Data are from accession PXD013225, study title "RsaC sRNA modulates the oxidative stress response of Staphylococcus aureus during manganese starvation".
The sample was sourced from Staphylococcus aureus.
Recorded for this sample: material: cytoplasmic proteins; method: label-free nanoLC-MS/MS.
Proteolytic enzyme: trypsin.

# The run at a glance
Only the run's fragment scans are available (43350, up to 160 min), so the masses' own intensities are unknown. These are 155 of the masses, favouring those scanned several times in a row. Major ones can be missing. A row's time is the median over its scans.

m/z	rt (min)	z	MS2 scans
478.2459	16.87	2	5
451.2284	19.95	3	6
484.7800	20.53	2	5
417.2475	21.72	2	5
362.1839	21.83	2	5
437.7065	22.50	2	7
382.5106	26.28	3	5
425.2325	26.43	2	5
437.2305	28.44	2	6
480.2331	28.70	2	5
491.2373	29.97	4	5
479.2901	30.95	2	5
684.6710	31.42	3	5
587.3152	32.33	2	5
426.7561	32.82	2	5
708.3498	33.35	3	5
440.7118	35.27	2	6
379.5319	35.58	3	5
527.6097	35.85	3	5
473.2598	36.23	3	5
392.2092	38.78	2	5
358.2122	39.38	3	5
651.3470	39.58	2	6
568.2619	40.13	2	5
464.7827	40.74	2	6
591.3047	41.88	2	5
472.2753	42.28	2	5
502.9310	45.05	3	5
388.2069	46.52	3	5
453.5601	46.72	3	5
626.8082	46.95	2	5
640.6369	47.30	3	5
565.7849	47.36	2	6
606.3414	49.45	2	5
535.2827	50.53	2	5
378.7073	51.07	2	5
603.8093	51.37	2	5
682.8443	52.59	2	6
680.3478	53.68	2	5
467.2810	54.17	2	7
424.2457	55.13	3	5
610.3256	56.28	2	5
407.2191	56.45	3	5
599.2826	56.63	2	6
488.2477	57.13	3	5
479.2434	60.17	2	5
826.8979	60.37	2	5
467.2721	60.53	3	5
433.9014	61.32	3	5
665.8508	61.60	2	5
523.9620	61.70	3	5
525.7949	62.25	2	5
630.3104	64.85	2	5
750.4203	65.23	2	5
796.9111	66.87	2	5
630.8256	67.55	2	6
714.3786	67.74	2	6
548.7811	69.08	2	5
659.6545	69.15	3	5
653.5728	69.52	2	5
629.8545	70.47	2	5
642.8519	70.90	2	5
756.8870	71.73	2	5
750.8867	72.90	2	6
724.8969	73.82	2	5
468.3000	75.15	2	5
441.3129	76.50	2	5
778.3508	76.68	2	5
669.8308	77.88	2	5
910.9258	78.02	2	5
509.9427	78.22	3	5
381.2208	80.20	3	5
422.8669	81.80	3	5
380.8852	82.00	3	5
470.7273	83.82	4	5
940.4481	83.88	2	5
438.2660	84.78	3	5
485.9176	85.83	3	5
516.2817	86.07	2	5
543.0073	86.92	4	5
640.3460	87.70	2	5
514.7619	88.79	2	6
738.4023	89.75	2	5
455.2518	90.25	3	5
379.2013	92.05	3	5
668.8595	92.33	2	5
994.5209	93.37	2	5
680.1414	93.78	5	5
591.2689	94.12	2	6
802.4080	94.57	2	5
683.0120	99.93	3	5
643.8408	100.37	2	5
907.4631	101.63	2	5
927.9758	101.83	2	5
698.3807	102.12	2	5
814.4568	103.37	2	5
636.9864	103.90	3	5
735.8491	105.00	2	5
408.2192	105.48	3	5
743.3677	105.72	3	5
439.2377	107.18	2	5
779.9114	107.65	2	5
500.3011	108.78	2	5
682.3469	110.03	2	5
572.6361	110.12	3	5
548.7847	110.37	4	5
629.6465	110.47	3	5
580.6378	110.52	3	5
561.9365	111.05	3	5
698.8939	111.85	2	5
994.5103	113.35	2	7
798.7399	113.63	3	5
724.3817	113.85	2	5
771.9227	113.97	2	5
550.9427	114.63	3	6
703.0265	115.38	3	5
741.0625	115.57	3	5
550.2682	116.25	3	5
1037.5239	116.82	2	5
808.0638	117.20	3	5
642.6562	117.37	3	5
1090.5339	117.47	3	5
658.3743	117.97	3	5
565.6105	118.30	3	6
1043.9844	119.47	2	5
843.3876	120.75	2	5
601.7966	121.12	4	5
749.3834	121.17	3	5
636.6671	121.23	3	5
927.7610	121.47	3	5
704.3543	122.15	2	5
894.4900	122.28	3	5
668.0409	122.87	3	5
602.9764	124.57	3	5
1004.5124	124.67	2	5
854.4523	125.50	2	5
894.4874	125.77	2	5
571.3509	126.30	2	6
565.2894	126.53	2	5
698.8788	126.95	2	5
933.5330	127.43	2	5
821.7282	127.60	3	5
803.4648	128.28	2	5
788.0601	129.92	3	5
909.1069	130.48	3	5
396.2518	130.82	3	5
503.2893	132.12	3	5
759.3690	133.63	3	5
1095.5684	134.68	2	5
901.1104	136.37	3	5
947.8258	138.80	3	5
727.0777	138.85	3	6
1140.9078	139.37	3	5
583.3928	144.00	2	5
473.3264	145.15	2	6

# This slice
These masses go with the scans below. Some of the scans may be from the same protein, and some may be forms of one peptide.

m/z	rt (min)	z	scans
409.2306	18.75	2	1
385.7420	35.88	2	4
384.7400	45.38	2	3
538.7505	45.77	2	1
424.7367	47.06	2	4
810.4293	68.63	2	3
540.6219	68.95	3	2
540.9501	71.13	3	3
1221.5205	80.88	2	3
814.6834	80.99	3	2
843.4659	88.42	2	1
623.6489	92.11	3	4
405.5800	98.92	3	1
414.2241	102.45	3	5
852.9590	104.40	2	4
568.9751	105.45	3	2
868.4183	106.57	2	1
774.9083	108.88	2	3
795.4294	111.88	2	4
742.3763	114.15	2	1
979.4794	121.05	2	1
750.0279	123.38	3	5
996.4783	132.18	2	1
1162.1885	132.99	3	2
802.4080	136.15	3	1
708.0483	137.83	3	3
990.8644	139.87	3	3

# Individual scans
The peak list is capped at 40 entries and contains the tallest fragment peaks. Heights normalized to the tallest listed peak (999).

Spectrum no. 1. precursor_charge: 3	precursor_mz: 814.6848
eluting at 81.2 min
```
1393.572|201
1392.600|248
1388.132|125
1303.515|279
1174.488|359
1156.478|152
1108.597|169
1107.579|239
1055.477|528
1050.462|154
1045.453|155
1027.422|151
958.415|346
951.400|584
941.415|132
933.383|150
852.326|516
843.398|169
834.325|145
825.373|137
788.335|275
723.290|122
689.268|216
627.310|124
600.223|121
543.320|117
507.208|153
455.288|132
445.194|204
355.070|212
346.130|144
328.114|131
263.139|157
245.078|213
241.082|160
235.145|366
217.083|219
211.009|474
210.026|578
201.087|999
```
What it could be: {"VYDETDEVVPDKNATSEDSEEA": "fairly high"}
Annotated peaks: 201.09: y2-18; 951.40: b8; 852.33: b7; 235.15: a2; 1392.60: y13; 445.19: TDEV internal; 263.14: b2; 1050.46: b9; 507.21: b4; 933.38: b8-18; 834.33: b7-18; 627.31: PDKNAT internal; 723.29: b6

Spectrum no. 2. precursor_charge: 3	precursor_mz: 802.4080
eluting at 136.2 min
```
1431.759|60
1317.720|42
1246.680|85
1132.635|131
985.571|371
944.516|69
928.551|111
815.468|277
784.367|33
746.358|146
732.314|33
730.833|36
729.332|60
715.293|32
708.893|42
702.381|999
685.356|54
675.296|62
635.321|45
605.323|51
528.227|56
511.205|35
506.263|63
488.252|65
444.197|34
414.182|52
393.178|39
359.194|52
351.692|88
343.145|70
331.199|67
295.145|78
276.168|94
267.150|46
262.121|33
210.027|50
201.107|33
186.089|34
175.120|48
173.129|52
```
What it could be: {"NNKNFQPMNANFGLLPSLETR": "high"}
Annotated peaks: 702.38: y6; 985.57: y9; 815.47: y7; 746.36: b6; 1132.64: y10; 928.55: y8; 276.17: y2; 351.69: y6^2; 1246.68: y11; 343.15: PMN internal; 675.30: PMNANF internal; 1431.76: y13; 729.33: b6-17; 528.23: PMNAN internal; 685.36: y6-17; 414.18: PMNA internal; 605.32: y5; 175.12: y1; 1317.72: y12; 730.83: b13-17^2; 186.09: NA internal; 262.12: NF internal

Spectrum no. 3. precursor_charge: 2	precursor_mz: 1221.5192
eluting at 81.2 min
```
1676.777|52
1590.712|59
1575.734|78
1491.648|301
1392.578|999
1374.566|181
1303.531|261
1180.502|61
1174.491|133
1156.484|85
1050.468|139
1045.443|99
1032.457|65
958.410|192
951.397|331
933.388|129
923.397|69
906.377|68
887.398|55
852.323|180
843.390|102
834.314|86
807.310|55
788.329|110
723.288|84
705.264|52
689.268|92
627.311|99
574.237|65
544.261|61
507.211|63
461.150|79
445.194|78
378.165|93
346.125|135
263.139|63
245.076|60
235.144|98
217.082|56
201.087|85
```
Same neutral mass as scan 1, at another charge and at about the same time. Recurring here: scan 1's b2, b4, b6, b7, b8, b9 and y13.
What it could be: {"VYDETDEVVPDKNATSEDSEEA": "fairly high"}
Annotated peaks: 1392.58: y13; 951.40: b8; 1491.65: y14; 1374.57: y13-18; 852.32: b7; 1050.47: b9; 346.13: DET internal; 933.39: b8-18; 627.31: PDKNAT internal; 235.14: a2; 378.17: b3; 834.31: b7-18; 201.09: y2-18; 723.29: b6; 461.15: DETD internal; 1575.73: b14; 445.19: TDEV internal; 923.40: a8; 1032.46: b9-18; 263.14: b2; 507.21: b4; 1180.50: y11; 245.08: DE internal; 1590.71: y15; 217.08: TD internal; 1676.78: b15; 705.26: b6-18

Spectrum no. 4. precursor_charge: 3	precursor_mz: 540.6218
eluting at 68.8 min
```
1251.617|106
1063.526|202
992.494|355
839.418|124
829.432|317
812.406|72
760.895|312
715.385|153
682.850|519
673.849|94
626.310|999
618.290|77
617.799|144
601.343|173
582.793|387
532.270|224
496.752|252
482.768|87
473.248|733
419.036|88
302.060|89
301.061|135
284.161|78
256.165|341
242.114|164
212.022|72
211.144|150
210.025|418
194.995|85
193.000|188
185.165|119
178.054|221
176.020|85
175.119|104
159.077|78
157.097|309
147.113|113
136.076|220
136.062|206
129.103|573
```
What it could be: {"VGVLSTAYNNKPNSR": "high"}
Annotated peaks: 626.31: y11^2; 473.25: y4; 129.10: a2; 682.85: y12^2; 582.79: y10^2; 992.49: y8; 256.17: b3; 829.43: y7; 760.90: y14^2; 157.10: b2; 496.75: y8^2; 532.27: y9^2; 136.08: imm(Y); 1063.53: y9; 601.34: y5; 715.39: y6; 617.80: y11-17^2; 1251.62: y11; 175.12: y1; 673.85: y12-18^2; 812.41: y7-17

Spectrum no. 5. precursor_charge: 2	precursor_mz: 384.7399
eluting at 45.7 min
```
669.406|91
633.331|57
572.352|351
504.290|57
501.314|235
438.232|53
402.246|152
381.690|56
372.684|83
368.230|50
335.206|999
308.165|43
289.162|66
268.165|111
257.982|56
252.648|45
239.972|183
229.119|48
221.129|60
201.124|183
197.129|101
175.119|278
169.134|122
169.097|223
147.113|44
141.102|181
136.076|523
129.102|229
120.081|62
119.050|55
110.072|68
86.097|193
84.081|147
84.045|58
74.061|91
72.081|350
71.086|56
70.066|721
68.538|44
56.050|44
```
What it could be: {"VPKATPR": "medium"}
Annotated peaks: 335.21: y6^2; 70.07: imm(P); 572.35: y5; 72.08: imm(V); 175.12: y1; 84.08: imm(K-17); 169.13: a2; 197.13: b2; 74.06: imm(T); 669.41: y6

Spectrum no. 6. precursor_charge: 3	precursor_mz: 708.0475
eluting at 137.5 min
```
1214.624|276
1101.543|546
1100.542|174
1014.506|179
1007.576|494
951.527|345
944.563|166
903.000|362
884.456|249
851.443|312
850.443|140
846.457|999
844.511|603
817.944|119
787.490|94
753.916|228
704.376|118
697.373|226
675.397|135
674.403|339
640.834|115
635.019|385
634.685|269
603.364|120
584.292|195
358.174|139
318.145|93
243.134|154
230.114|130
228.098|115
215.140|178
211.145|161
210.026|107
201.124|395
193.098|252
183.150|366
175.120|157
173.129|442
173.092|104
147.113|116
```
What it could be: {"GYPIGQILIPGRDEGHMLR": "high"}
Annotated peaks: 846.46: y15^2; 635.02: y17^3 iso1; 903.00: y16^2; 951.53: y17^2; 634.69: y17^3; 193.10: a2; 753.92: y13^2; 697.37: y12^2; 584.29: y10^2; 175.12: y1; 817.94: y14^2; 640.83: y11^2; 318.15: b3

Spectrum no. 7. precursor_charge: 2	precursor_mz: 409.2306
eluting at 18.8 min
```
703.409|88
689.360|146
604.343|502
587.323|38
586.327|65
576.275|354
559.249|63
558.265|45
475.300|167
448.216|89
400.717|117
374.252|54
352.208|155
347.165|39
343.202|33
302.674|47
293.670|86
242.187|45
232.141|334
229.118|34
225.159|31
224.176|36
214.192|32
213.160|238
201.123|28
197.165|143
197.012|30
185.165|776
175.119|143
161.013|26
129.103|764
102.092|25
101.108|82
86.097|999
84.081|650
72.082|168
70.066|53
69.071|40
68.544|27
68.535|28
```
What it could be: {"KIQTDGR": "high"}
Annotated peaks: 86.10: imm(L/I); 84.08: imm(K-17); 576.28: y5; 232.14: y2; 689.36: y6; 175.12: y1; 400.72: p-17^2; 448.22: y4; 101.11: a1; 586.33: b5; 559.25: y5-17; 242.19: b2; 558.27: y5-18; 347.17: y3; 224.18: b2-18; 214.19: a2; 225.16: b2-17
Further peaks fit a co-eluting peptide: IVETAKR/2 at m/z 408.75, with 213.16: b2; 374.25: y3; 475.30: y4; 604.34: y5; 703.41: y6

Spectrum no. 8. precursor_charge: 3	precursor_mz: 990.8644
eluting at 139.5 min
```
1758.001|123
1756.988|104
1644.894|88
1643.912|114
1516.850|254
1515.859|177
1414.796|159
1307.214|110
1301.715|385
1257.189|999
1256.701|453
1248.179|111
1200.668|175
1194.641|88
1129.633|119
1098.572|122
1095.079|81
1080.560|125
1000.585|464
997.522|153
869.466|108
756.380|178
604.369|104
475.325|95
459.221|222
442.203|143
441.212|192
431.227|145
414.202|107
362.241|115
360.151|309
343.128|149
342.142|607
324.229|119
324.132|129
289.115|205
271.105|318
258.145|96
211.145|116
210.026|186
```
What it could be: {"SNSAVPIISESELQTITAEPWLEISKK": "high"}
Annotated peaks: 342.14: b4-18; 1000.59: y8; 1256.70: y22^2; 1301.72: y11; 271.11: b3-18; 360.15: b4; 1516.85: y13 iso1; 459.22: b5; 289.12: b3; 441.21: b5-18; 1515.86: y13; 1200.67: y10; 1414.80: y12; 343.13: b4-17; 431.23: a5; 1758.00: y15 iso1; 1129.63: y9; 324.23: PII internal; 211.15: PI internal; 362.24: y3; 1643.91: y14; 1248.18: y22-17^2; 869.47: b9; 1756.99: y15; 604.37: y5; 258.15: SAV internal; 475.33: y4; 1095.08: y19^2

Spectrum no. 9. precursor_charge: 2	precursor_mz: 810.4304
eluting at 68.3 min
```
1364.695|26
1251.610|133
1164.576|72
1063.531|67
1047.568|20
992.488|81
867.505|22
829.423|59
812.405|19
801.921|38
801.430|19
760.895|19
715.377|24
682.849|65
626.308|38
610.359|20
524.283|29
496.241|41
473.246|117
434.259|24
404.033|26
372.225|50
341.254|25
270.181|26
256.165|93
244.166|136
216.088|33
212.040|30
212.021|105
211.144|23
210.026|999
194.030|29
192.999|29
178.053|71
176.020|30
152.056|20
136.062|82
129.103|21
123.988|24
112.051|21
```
The same neutral mass as scan 4, at another charge. Shared peaks include scan 4's y6, y7, y8, y9, y11, y11^2, y12^2 and y14^2.
What it could be: {"VGVLSTAYNNKPNSR": "high"}
Annotated peaks: 1251.61: y11; 473.25: y4; 256.17: b3; 992.49: y8; 1164.58: y10; 1063.53: y9; 682.85: y12^2; 829.42: y7; 626.31: y11^2; 801.92: p-17^2; 270.18: GVL internal; 1364.70: y12; 715.38: y6; 129.10: a2; 610.36: b7-18; 760.90: y14^2; 801.43: p-18^2; 812.41: y7-17

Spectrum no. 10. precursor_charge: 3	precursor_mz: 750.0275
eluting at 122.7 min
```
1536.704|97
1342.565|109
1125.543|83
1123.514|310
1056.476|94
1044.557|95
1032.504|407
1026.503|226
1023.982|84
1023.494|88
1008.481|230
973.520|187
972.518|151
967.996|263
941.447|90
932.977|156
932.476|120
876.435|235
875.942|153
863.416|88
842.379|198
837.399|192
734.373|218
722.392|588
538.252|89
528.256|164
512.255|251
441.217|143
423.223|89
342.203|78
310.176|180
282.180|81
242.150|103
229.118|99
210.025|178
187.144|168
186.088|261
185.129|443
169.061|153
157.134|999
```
What it could be: {"ALGYGIHGEQVDGNDPLAMYK": "high"}
Annotated peaks: 157.13: a2; 722.39: y6; 185.13: b2; 1123.51: y10; 512.26: y4; 1008.48: y9; 1026.50: b10; 310.18: y2; 441.22: y3; 242.15: b3; 1536.70: y14; 282.18: PLA internal

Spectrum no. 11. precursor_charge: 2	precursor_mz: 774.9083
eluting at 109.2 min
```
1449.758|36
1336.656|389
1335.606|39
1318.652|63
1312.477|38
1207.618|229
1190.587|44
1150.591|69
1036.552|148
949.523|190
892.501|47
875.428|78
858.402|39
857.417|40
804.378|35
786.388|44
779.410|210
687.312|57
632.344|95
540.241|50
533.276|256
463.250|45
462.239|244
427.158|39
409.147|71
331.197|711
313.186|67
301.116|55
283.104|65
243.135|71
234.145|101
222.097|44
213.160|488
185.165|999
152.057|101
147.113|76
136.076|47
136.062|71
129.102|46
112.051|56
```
What it could be: {"VIEGNSGLFVAMPSK": "high"}
Annotated peaks: 185.17: a2; 331.20: y3; 213.16: b2; 1336.66: y13; 533.28: y5; 462.24: y4; 1207.62: y12; 779.41: y7; 949.52: y9; 1036.55: y10; 234.15: y2; 632.34: y6; 147.11: y1; 243.14: IE internal; 1150.59: y11; 313.19: y3-18; 283.10: EGN-18 internal; 1318.65: y13-18; 301.12: EGN internal; 892.50: y8; 129.10: y1-18; 1190.59: y12-17

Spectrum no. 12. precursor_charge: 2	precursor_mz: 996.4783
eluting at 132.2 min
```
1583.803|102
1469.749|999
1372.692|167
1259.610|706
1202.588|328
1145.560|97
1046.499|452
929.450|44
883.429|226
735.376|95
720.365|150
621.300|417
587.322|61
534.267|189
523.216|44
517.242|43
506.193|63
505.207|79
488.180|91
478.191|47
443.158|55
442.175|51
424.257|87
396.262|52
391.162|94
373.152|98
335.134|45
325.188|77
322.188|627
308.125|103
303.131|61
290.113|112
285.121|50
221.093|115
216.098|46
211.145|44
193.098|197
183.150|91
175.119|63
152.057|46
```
What it could be: {"GYSTNPLGGVYYVSPDFR": "high"}
Annotated peaks: 1469.75: y13; 1259.61: y11; 322.19: y2; 1046.50: y8; 621.30: y5; 1202.59: y10; 883.43: y7; 193.10: a2; 534.27: y4; 1372.69: y12; 720.37: y6; 221.09: b2; 290.11: b3-18; 308.13: b3; 1583.80: y14; 1145.56: y9; 735.38: y13^2; 391.16: b4-18; 183.15: PL-28 internal; 424.26: PLGGV internal; 505.21: b5-18; 325.19: NPL internal; 506.19: b5-17; 175.12: y1; 303.13: STN internal; 587.32: PLGGVY internal; 285.12: STN-18 internal; 216.10: TN internal; 211.15: PL internal; 523.22: b5; 517.24: y4-17

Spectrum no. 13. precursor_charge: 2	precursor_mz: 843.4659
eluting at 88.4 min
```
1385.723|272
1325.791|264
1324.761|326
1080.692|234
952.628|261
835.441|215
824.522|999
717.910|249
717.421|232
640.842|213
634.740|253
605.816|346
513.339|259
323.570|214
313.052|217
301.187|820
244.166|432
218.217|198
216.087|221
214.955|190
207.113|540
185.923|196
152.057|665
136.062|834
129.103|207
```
What it could be: {"SFQGGEQKPLTLVGPK": "fairly high"}
Annotated peaks: 824.52: y8; 301.19: y3; 207.11: a2; 244.17: y2; 1385.72: b13; 952.63: y9; 513.34: y5; 717.91: y14-17^2; 1080.69: y10; 129.10: y1-18

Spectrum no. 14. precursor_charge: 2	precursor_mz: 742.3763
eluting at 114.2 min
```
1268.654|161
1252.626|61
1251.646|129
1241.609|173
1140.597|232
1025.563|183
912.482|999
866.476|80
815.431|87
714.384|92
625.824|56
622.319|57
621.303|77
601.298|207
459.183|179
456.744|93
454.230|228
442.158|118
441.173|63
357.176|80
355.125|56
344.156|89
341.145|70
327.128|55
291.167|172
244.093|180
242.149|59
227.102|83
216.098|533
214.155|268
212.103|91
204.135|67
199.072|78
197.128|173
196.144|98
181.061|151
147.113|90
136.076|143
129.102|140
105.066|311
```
What it could be: {"SQQDLPTLFYSGK": "high"}
Annotated peaks: 912.48: y8; 216.10: b2; 1140.60: y10; 454.23: y4; 601.30: y5; 1025.56: y9; 244.09: QD internal; 459.18: b4; 291.17: y3; 1268.65: y11; 136.08: imm(Y); 129.10: y1-18; 442.16: b4-17; 456.74: y8^2; 714.38: y6; 147.11: y1; 344.16: b3; 815.43: y7; 357.18: QDL internal; 199.07: b2-17; 204.14: y2; 441.17: b4-18; 622.32: PTLFY internal; 625.82: y11-18^2; 327.13: b3-17

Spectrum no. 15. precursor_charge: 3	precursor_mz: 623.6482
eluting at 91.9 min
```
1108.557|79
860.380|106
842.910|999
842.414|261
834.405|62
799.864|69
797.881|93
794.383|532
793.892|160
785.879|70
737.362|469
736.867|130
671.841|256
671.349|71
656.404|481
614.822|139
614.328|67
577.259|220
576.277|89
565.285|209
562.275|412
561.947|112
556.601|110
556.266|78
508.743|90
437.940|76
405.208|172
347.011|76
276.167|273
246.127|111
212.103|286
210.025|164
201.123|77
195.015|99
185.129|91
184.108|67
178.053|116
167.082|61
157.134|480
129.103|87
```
What it could be: no reliable match

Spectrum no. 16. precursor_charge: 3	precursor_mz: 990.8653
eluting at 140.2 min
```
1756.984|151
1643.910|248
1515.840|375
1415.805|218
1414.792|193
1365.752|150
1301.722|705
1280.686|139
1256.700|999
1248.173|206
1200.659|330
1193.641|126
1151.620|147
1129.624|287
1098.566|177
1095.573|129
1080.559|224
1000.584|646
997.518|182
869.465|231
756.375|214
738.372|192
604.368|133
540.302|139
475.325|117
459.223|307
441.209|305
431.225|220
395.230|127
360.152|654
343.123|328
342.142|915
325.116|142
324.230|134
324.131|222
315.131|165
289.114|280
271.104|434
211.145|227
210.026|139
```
The same precursor as scan 8. The peaks in common include that scan's y9, y10, y11, y12, y13, y14, y15 and y22^2.
What it could be: {"SNSAVPIISESELQTITAEPWLEISKK": "high"}
Annotated peaks: 1256.70: y22^2; 342.14: b4-18; 1301.72: y11; 360.15: b4; 1000.58: y8; 271.10: b3-18; 1515.84: y13; 1200.66: y10; 343.12: b4-17; 459.22: b5; 441.21: b5-18; 1129.62: y9; 289.11: b3; 1643.91: y14; 869.47: b9; 211.15: PI internal; 431.23: a5; 1415.81: y12 iso1; 1248.17: y22-17^2; 1414.79: y12; 1756.98: y15; 1151.62: y20^2; 540.30: PIISE internal; 324.23: PII internal; 604.37: y5; 475.33: y4

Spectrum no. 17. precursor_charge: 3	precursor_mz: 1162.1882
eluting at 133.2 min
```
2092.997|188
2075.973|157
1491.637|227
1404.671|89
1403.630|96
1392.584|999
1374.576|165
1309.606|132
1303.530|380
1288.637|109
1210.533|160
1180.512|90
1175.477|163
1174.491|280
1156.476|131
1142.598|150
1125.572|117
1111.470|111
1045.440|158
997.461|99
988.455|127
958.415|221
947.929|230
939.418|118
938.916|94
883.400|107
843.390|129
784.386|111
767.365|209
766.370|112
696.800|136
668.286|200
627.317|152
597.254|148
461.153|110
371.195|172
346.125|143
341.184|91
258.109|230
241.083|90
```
Relative to scan 3, this peptide measures about 1042.52 Da heavier. The peaks in common include scan 3's y11, y13 and y14. Shifted by that mass: that scan's b9 to 2093.00 (b18 here).
What it could be: {"QEIQDAVMKVYDETDEVVPDKNATSEDSEEA": "fairly high"}
Annotated peaks: 1392.58: y13; 258.11: b2; 947.93: b16^2; 1491.64: y14; 767.37: b7-17; 668.29: b6-17; 2093.00: b18; 371.20: b3; 1374.58: y13-18; 2075.97: b18-17; 627.32: PDKNAT internal; 1142.60: b10; 597.25: b5-17; 346.13: DET internal; 696.80: y13^2; 1309.61: b23^2; 988.46: b17-18^2; 939.42: b16-17^2; 1125.57: b10-17; 766.37: b7-18; 784.39: b7; 461.15: DETD internal; 1288.64: b11-17; 883.40: b15^2; 997.46: b17^2; 1403.63: b25^2; 938.92: b16-18^2; 341.18: PDK internal; 1180.51: y11; 241.08: b2-17

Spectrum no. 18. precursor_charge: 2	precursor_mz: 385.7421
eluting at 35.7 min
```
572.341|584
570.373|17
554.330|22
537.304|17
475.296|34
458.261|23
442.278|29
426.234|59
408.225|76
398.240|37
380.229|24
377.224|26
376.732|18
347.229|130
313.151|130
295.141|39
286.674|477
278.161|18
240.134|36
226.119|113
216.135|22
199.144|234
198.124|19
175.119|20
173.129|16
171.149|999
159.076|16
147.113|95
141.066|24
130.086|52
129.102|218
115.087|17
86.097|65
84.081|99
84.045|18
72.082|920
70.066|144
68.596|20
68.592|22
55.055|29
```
What it could be: {"VVPQSIK": "high"}
Annotated peaks: 171.15: a2; 72.08: imm(V); 572.34: y5; 286.67: y5^2; 199.14: b2; 129.10: y1-18; 70.07: imm(P); 313.15: PQS internal; 347.23: y3; 226.12: PQ internal; 84.08: imm(K-17); 147.11: y1; 86.10: imm(L/I); 426.23: PQSI internal; 130.09: y1-17; 295.14: PQS-18 internal; 458.26: y4-17; 554.33: y5-18; 198.12: PQ-28 internal; 278.16: y5-17^2; 84.05: imm(Q-17)

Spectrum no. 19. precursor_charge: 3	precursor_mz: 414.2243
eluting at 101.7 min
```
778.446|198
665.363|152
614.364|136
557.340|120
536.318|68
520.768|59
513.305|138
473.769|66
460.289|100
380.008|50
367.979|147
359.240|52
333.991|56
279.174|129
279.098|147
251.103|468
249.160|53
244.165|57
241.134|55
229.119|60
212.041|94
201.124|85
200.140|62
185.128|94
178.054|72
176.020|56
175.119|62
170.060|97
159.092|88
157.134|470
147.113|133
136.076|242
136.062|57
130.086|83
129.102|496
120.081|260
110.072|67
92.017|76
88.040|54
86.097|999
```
What it could be: {"ALDYLENFKK": "high"}
Annotated peaks: 86.10: imm(L/I); 129.10: y1-18; 157.13: a2; 251.10: DY-28 internal; 120.08: imm(F); 136.08: imm(Y); 778.45: y6; 665.36: y5; 279.10: DY internal; 147.11: y1; 185.13: b2; 201.12: LD-28 internal; 130.09: y1-17; 536.32: y4; 229.12: LD internal; 88.04: imm(D)
Further peaks fit a co-eluting peptide: KLGVDLGPTAIR/3 at m/z 413.92, with 175.12: y1; 359.24: y3; 460.29: y4; 513.31: b5; 557.34: y5; 614.36: y6

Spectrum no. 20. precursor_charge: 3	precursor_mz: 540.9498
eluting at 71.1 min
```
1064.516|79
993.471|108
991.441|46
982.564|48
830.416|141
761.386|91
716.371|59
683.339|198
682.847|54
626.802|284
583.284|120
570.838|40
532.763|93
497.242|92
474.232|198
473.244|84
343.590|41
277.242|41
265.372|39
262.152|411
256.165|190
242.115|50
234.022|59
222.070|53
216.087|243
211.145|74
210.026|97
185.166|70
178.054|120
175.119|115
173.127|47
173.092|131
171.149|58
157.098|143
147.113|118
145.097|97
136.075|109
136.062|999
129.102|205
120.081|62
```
Relative to scan 9, this peptide measures about 0.98 Da heavier. The peaks in common include that scan's b3. Moved by the same mass: that scan's y4 to 474.23, y6 to 716.37, y7 to 830.42, y8 to 993.47, y9 to 1064.52.
What it could be: {"VGVLSTAYNNKPN[Deamidated]SR": "high"}
Annotated peaks: 262.15: y2; 626.80: y11^2; 129.10: a2; 474.23: y4; 683.34: y12^2; 256.17: b3; 157.10: b2; 830.42: y7; 173.09: TA internal; 583.28: y10^2; 175.12: y1; 136.08: imm(Y); 993.47: y8; 145.10: TA-28 internal; 532.76: y9^2; 497.24: y8^2; 761.39: y14^2; 1064.52: y9; 716.37: y6

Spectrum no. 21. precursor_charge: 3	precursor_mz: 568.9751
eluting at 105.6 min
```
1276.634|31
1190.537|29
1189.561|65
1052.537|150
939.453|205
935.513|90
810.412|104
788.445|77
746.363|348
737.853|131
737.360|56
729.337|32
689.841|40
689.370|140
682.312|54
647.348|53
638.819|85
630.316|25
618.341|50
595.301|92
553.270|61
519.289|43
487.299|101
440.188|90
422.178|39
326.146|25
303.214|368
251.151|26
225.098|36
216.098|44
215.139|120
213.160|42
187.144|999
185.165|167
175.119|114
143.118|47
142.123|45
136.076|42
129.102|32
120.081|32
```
Compared with scan 11, this peptide measures about 156.10 Da heavier. Recurring here: scan 11's b2. Shifted by that mass: scan 11's y1 to 303.21 (y2 here), y3 to 487.30 (y4 here), y4 to 618.34 (y5 here), y5 to 689.37 (y6 here), y6 to 788.45 (y7 here).
What it could be: {"VIEGNSGLFVAMPSKR": "high"}
Annotated peaks: 303.21: y2; 185.17: a2; 689.37: y6; 175.12: y1; 487.30: y4; 935.51: y8; 788.45: y7; 618.34: y5; 213.16: b2; 120.08: imm(F)

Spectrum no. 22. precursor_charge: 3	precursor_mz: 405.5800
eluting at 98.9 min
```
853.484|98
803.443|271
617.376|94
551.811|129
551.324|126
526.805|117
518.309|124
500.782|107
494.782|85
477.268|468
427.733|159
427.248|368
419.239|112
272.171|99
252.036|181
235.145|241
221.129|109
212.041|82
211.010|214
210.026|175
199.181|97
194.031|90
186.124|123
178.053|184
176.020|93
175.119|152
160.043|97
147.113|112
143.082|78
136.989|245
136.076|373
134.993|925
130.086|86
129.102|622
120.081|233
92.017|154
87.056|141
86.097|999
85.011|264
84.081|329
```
What it could be: {"ILGKGEVVFPR": "high"}
Annotated peaks: 86.10: imm(L/I); 84.08: imm(K-17); 803.44: y7; 120.08: imm(F); 175.12: y1; 551.32: y10^2; 518.31: y4; 419.24: y3; 272.17: y2; 199.18: a2; 617.38: y5; 494.78: y9^2

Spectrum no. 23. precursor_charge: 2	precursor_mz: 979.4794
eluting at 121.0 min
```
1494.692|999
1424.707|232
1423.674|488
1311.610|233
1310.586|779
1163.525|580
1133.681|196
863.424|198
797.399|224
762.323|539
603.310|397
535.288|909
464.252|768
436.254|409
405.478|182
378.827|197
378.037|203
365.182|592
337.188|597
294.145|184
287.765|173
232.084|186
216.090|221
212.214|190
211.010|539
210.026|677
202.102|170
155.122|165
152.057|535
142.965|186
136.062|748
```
What it could be: {"[Gln->pyro-Glu]-QGPVVAIFGDTKPC[Carbamidomethyl]SNER": "fairly high"}
Annotated peaks: 1494.69: y13; 535.29: b6; 1310.59: y11; 464.25: b5; 337.19: a4; 365.18: b4; 1163.53: y10; 762.32: y6; 1423.67: y12; 436.25: a5; 797.40: y14^2

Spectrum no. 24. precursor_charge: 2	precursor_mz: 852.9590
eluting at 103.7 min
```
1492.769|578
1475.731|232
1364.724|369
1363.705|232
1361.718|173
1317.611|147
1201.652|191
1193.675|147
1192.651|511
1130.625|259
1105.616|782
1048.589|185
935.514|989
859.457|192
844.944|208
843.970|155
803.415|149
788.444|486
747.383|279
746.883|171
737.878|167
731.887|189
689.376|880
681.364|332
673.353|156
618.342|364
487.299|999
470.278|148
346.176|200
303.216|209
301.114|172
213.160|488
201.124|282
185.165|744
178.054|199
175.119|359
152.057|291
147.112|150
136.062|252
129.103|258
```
The same neutral mass as scan 21, in a different charge state, but 2 min earlier. Recurring here: scan 21's b2, y1, y2, y4, y5, y6, y7 and y8.
What it could be: {"VIEGNSGLFVAMPSKR": "high"}
Annotated peaks: 487.30: y4; 935.51: y8; 689.38: y6; 1105.62: y10; 185.17: a2; 1492.77: y14; 1192.65: y11; 213.16: b2; 788.44: y7; 618.34: y5; 175.12: y1; 747.38: y14^2 iso1; 1363.71: y13; 1475.73: y14-17; 303.22: y2; 1048.59: y9; 301.11: EGN internal; 746.88: y14^2; 737.88: y14-18^2; 673.35: y13-18^2; 803.42: y15^2; 470.28: y4-17

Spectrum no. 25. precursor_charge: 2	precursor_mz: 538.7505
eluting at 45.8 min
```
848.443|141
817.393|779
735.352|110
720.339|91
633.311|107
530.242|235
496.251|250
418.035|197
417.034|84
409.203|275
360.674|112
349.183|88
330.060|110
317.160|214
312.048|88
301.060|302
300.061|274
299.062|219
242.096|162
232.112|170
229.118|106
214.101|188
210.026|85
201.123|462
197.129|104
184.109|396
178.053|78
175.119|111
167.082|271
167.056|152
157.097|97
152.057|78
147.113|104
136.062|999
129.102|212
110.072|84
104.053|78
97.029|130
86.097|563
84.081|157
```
What it could be: {"QMPSHFSSR": "high"}
Annotated peaks: 817.39: y7; 409.20: y7^2; 496.25: y4; 530.24: p-17^2; 317.16: y5^2; 232.11: a2; 242.10: b2-18; 360.67: y6^2; 175.12: y1; 633.31: y5; 720.34: y6; 349.18: y3; 110.07: imm(H); 104.05: imm(M)

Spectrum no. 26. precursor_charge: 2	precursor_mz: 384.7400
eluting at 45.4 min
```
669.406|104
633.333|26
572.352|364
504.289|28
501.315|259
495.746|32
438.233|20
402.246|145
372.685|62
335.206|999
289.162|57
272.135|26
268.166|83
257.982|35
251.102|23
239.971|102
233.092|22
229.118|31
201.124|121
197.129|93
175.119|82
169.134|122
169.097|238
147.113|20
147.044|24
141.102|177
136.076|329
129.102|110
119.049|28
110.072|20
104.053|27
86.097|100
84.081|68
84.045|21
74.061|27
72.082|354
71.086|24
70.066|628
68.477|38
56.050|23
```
What it could be: {"VPKATPR": "low", "VPAKTPR": "very low"}
The order of two neighbouring residues is in doubt.
Annotated peaks (top candidate): 335.21: y6^2; 70.07: imm(P); 572.35: y5; 72.08: imm(V); 169.13: a2; 669.41: y6; 197.13: b2; 175.12: y1; 84.08: imm(K-17); 74.06: imm(T)

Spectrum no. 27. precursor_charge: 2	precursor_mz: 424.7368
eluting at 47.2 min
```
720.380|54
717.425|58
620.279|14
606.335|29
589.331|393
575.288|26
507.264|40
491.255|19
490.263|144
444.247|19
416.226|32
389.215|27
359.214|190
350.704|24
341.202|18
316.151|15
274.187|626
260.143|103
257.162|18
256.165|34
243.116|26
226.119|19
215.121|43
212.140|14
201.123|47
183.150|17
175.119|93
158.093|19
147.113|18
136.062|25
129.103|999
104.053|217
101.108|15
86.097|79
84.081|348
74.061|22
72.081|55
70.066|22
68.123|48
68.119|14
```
What it could be: {"MKVTDVR": "high"}
Annotated peaks: 274.19: y2; 589.33: y5; 84.08: imm(K-17); 104.05: imm(M); 359.21: b3; 490.26: y4; 260.14: b2; 175.12: y1; 717.43: y6; 72.08: imm(V); 201.12: VT internal; 416.23: p-17^2; 389.22: y3; 243.12: b2-17; 575.29: b5; 350.70: y6-17^2; 74.06: imm(T); 158.09: y1-17; 444.25: KVTD internal; 341.20: b3-18; 257.16: y2-17; 101.11: imm(K); 316.15: VTD internal

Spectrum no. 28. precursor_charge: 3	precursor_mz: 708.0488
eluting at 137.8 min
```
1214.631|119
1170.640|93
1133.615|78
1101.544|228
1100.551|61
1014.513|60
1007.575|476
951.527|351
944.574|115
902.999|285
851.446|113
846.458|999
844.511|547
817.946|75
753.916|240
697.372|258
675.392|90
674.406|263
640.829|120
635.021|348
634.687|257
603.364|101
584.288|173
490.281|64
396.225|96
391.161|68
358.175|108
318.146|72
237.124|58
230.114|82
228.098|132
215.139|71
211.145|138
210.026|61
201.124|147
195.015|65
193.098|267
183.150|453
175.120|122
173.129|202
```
The same precursor as scan 6 and at about the same time. Recurring here: scan 6's y11^2, y12^2, y13^2, y14^2, y15^2, y16^2, y17^2 and y17^3.
What it could be: {"GYPIGQILIPGRDEGHMLR": "high"}
Annotated peaks: 846.46: y15^2; 951.53: y17^2; 635.02: y17^3 iso1; 903.00: y16^2; 193.10: a2; 697.37: y12^2; 634.69: y17^3; 753.92: y13^2; 584.29: y10^2; 175.12: y1; 640.83: y11^2; 396.23: PIGQ internal; 817.95: y14^2; 318.15: b3

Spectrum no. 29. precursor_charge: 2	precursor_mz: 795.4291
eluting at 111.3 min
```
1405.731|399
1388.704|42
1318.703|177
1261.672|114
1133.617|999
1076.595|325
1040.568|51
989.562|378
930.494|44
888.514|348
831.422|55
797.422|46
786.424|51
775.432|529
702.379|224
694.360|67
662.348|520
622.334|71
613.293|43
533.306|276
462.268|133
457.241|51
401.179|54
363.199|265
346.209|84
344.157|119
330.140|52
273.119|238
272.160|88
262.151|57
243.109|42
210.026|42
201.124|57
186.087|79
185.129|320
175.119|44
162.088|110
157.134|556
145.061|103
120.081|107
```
What it could be: {"AISGQGSTLIEAVTSR": "high"}
Annotated peaks: 1133.62: y11; 157.13: a2; 775.43: y7; 662.35: y6; 1405.73: y14; 989.56: y9; 888.51: y8; 1076.60: y10; 185.13: b2; 533.31: y5; 363.20: y3; 273.12: SGQ internal; 1318.70: y13; 462.27: y4; 1261.67: y12; 145.06: SG internal; 272.16: b3; 186.09: GQ internal; 622.33: y12-18^2; 694.36: y14-18^2; 262.15: y2; 201.12: IS internal; 330.14: SGQG internal; 786.42: p-18^2; 457.24: b5; 797.42: b9-18; 175.12: y1; 1388.70: y14-17; 243.11: GQG internal

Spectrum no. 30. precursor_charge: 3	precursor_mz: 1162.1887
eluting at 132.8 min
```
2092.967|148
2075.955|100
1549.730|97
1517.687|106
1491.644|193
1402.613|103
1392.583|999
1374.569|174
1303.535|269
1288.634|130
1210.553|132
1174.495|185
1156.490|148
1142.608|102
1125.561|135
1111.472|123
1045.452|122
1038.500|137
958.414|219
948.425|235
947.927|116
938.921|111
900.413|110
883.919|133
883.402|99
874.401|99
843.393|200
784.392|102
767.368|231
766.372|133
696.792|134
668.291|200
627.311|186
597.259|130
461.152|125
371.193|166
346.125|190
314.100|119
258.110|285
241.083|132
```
Same precursor as scan 17 and at about the same time. Shared peaks include scan 17's b7, b10, b15^2, b16^2, b18, y13, y13^2 and y14.
What it could be: {"QEIQDAVMKVYDETDEVVPDKNATSEDSEEA": "fairly high"}
Annotated peaks: 1392.58: y13; 258.11: b2; 948.43: b16^2 iso1; 767.37: b7-17; 668.29: b6-17; 1491.64: y14; 346.13: DET internal; 627.31: PDKNAT internal; 1374.57: y13-18; 371.19: b3; 1156.49: p-17^3; 2092.97: b18; 1125.56: b10-17; 696.79: y13^2; 766.37: b7-18; 241.08: b2-17; 1288.63: b11-17; 597.26: b5-17; 461.15: DETD internal; 947.93: b16^2; 938.92: b16-18^2; 1142.61: b10; 784.39: b7; 2075.96: b18-17; 874.40: b15-18^2; 883.40: b15^2; 1549.73: b13

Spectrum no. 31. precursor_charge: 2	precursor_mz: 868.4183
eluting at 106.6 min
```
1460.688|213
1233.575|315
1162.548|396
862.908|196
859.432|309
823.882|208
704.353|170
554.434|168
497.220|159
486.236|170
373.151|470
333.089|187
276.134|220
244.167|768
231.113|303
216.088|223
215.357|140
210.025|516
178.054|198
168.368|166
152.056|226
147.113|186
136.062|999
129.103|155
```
What it could be: {"QFNLADQSESQMIPK": "fairly high"}
Annotated peaks: 244.17: y2; 373.15: b3-17; 1162.55: y10; 1233.58: y11; 276.13: b2; 1460.69: y13; 147.11: y1; 486.24: b4-17; 129.10: y1-18

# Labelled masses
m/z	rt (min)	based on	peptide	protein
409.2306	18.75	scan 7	KIQTDGR	spoVG
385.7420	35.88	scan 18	VVPQSIK	ydaG
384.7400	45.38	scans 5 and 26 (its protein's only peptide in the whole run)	VPKATPR (uncertain)	Transposase (A0A6K8FV18), if the peptide is right (rests on one peptide)
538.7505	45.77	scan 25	QMPSHFSSR	2-oxoisovalerate dehydrogenase subunit alpha (A0A5S9C492)
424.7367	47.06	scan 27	MKVTDVR	spoVG
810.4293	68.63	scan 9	VGVLSTAYNNKPNSR	ydaG
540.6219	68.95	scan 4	VGVLSTAYNNKPNSR	ydaG
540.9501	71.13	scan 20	VGVLSTAYNNKPN[Deamidated]SR	ydaG
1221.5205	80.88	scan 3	VYDETDEVVPDKNATSEDSEEA	spoVG
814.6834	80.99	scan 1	VYDETDEVVPDKNATSEDSEEA	spoVG
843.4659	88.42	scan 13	SFQGGEQKPLTLVGPK	rnz
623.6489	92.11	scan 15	unassigned	-
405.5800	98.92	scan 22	ILGKGEVVFPR	trmFO
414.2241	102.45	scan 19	ALDYLENFKK	trmFO
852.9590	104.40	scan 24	VIEGNSGLFVAMPSKR	spoVG
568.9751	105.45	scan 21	VIEGNSGLFVAMPSKR	spoVG
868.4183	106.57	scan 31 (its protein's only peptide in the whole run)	QFNLADQSESQMIPK	sarS (rests on one peptide)
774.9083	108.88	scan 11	VIEGNSGLFVAMPSK	spoVG
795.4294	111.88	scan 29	AISGQGSTLIEAVTSR	2-oxoisovalerate dehydrogenase subunit alpha (A0A5S9C492)
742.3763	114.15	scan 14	SQQDLPTLFYSGK	drp35
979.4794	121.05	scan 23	[Gln->pyro-Glu]-QGPVVAIFGDTKPC[Carbamidomethyl]SNER	rnz
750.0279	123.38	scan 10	ALGYGIHGEQVDGNDPLAMYK	2-oxoisovalerate dehydrogenase subunit alpha (A0A5S9C492)
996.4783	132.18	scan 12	GYSTNPLGGVYYVSPDFR	drp35
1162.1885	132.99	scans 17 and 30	QEIQDAVMKVYDETDEVVPDKNATSEDSEEA	spoVG
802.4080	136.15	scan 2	NNKNFQPMNANFGLLPSLETR	trmFO
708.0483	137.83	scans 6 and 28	GYPIGQILIPGRDEGHMLR	drp35
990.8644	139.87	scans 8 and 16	SNSAVPIISESELQTITAEPWLEISKK	drp35

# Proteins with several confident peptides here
- Scans 1, 3, 7, 11, 17, 21, 24, 27 and 30: 6 peptides of Putative septation protein SpoVG (spoVG, Q99WA5). These scans cover residues 1-7, 10-16, 36-51 and 70-100 of its 100 residues.
- Scans 2, 19 and 22: 3 peptides of Methylenetetrahydrofolate--tRNA-(uracil-5-)-methyltransferase TrmFO (trmFO, P64234). These scans cover residues 363-373, 389-409 and 424-433 of its 435 residues.
- Scans 4, 9, 18 and 20: 2 peptides of General stress protein (ydaG, A0A0D1JS50). These scans cover residues 19-33 and 119-125 of its 140 residues.
- Scans 6, 8, 12, 14, 16 and 28: 4 peptides of Lactonase drp35 (drp35, Q9S0S3). These scans cover residues 3-42, 154-171 and 262-280 of its 324 residues.
- Scans 10, 25 and 29: 3 peptides of 2-oxoisovalerate dehydrogenase subunit alpha (TMSFP482_14410, A0A5S9C492). These scans cover residues 103-111, 201-221 and 230-245 of its 330 residues.
- Scans 13 and 23: 2 peptides of Ribonuclease Z (rnz, P60196). These scans cover residues 80-95 and 202-219 of its 306 residues.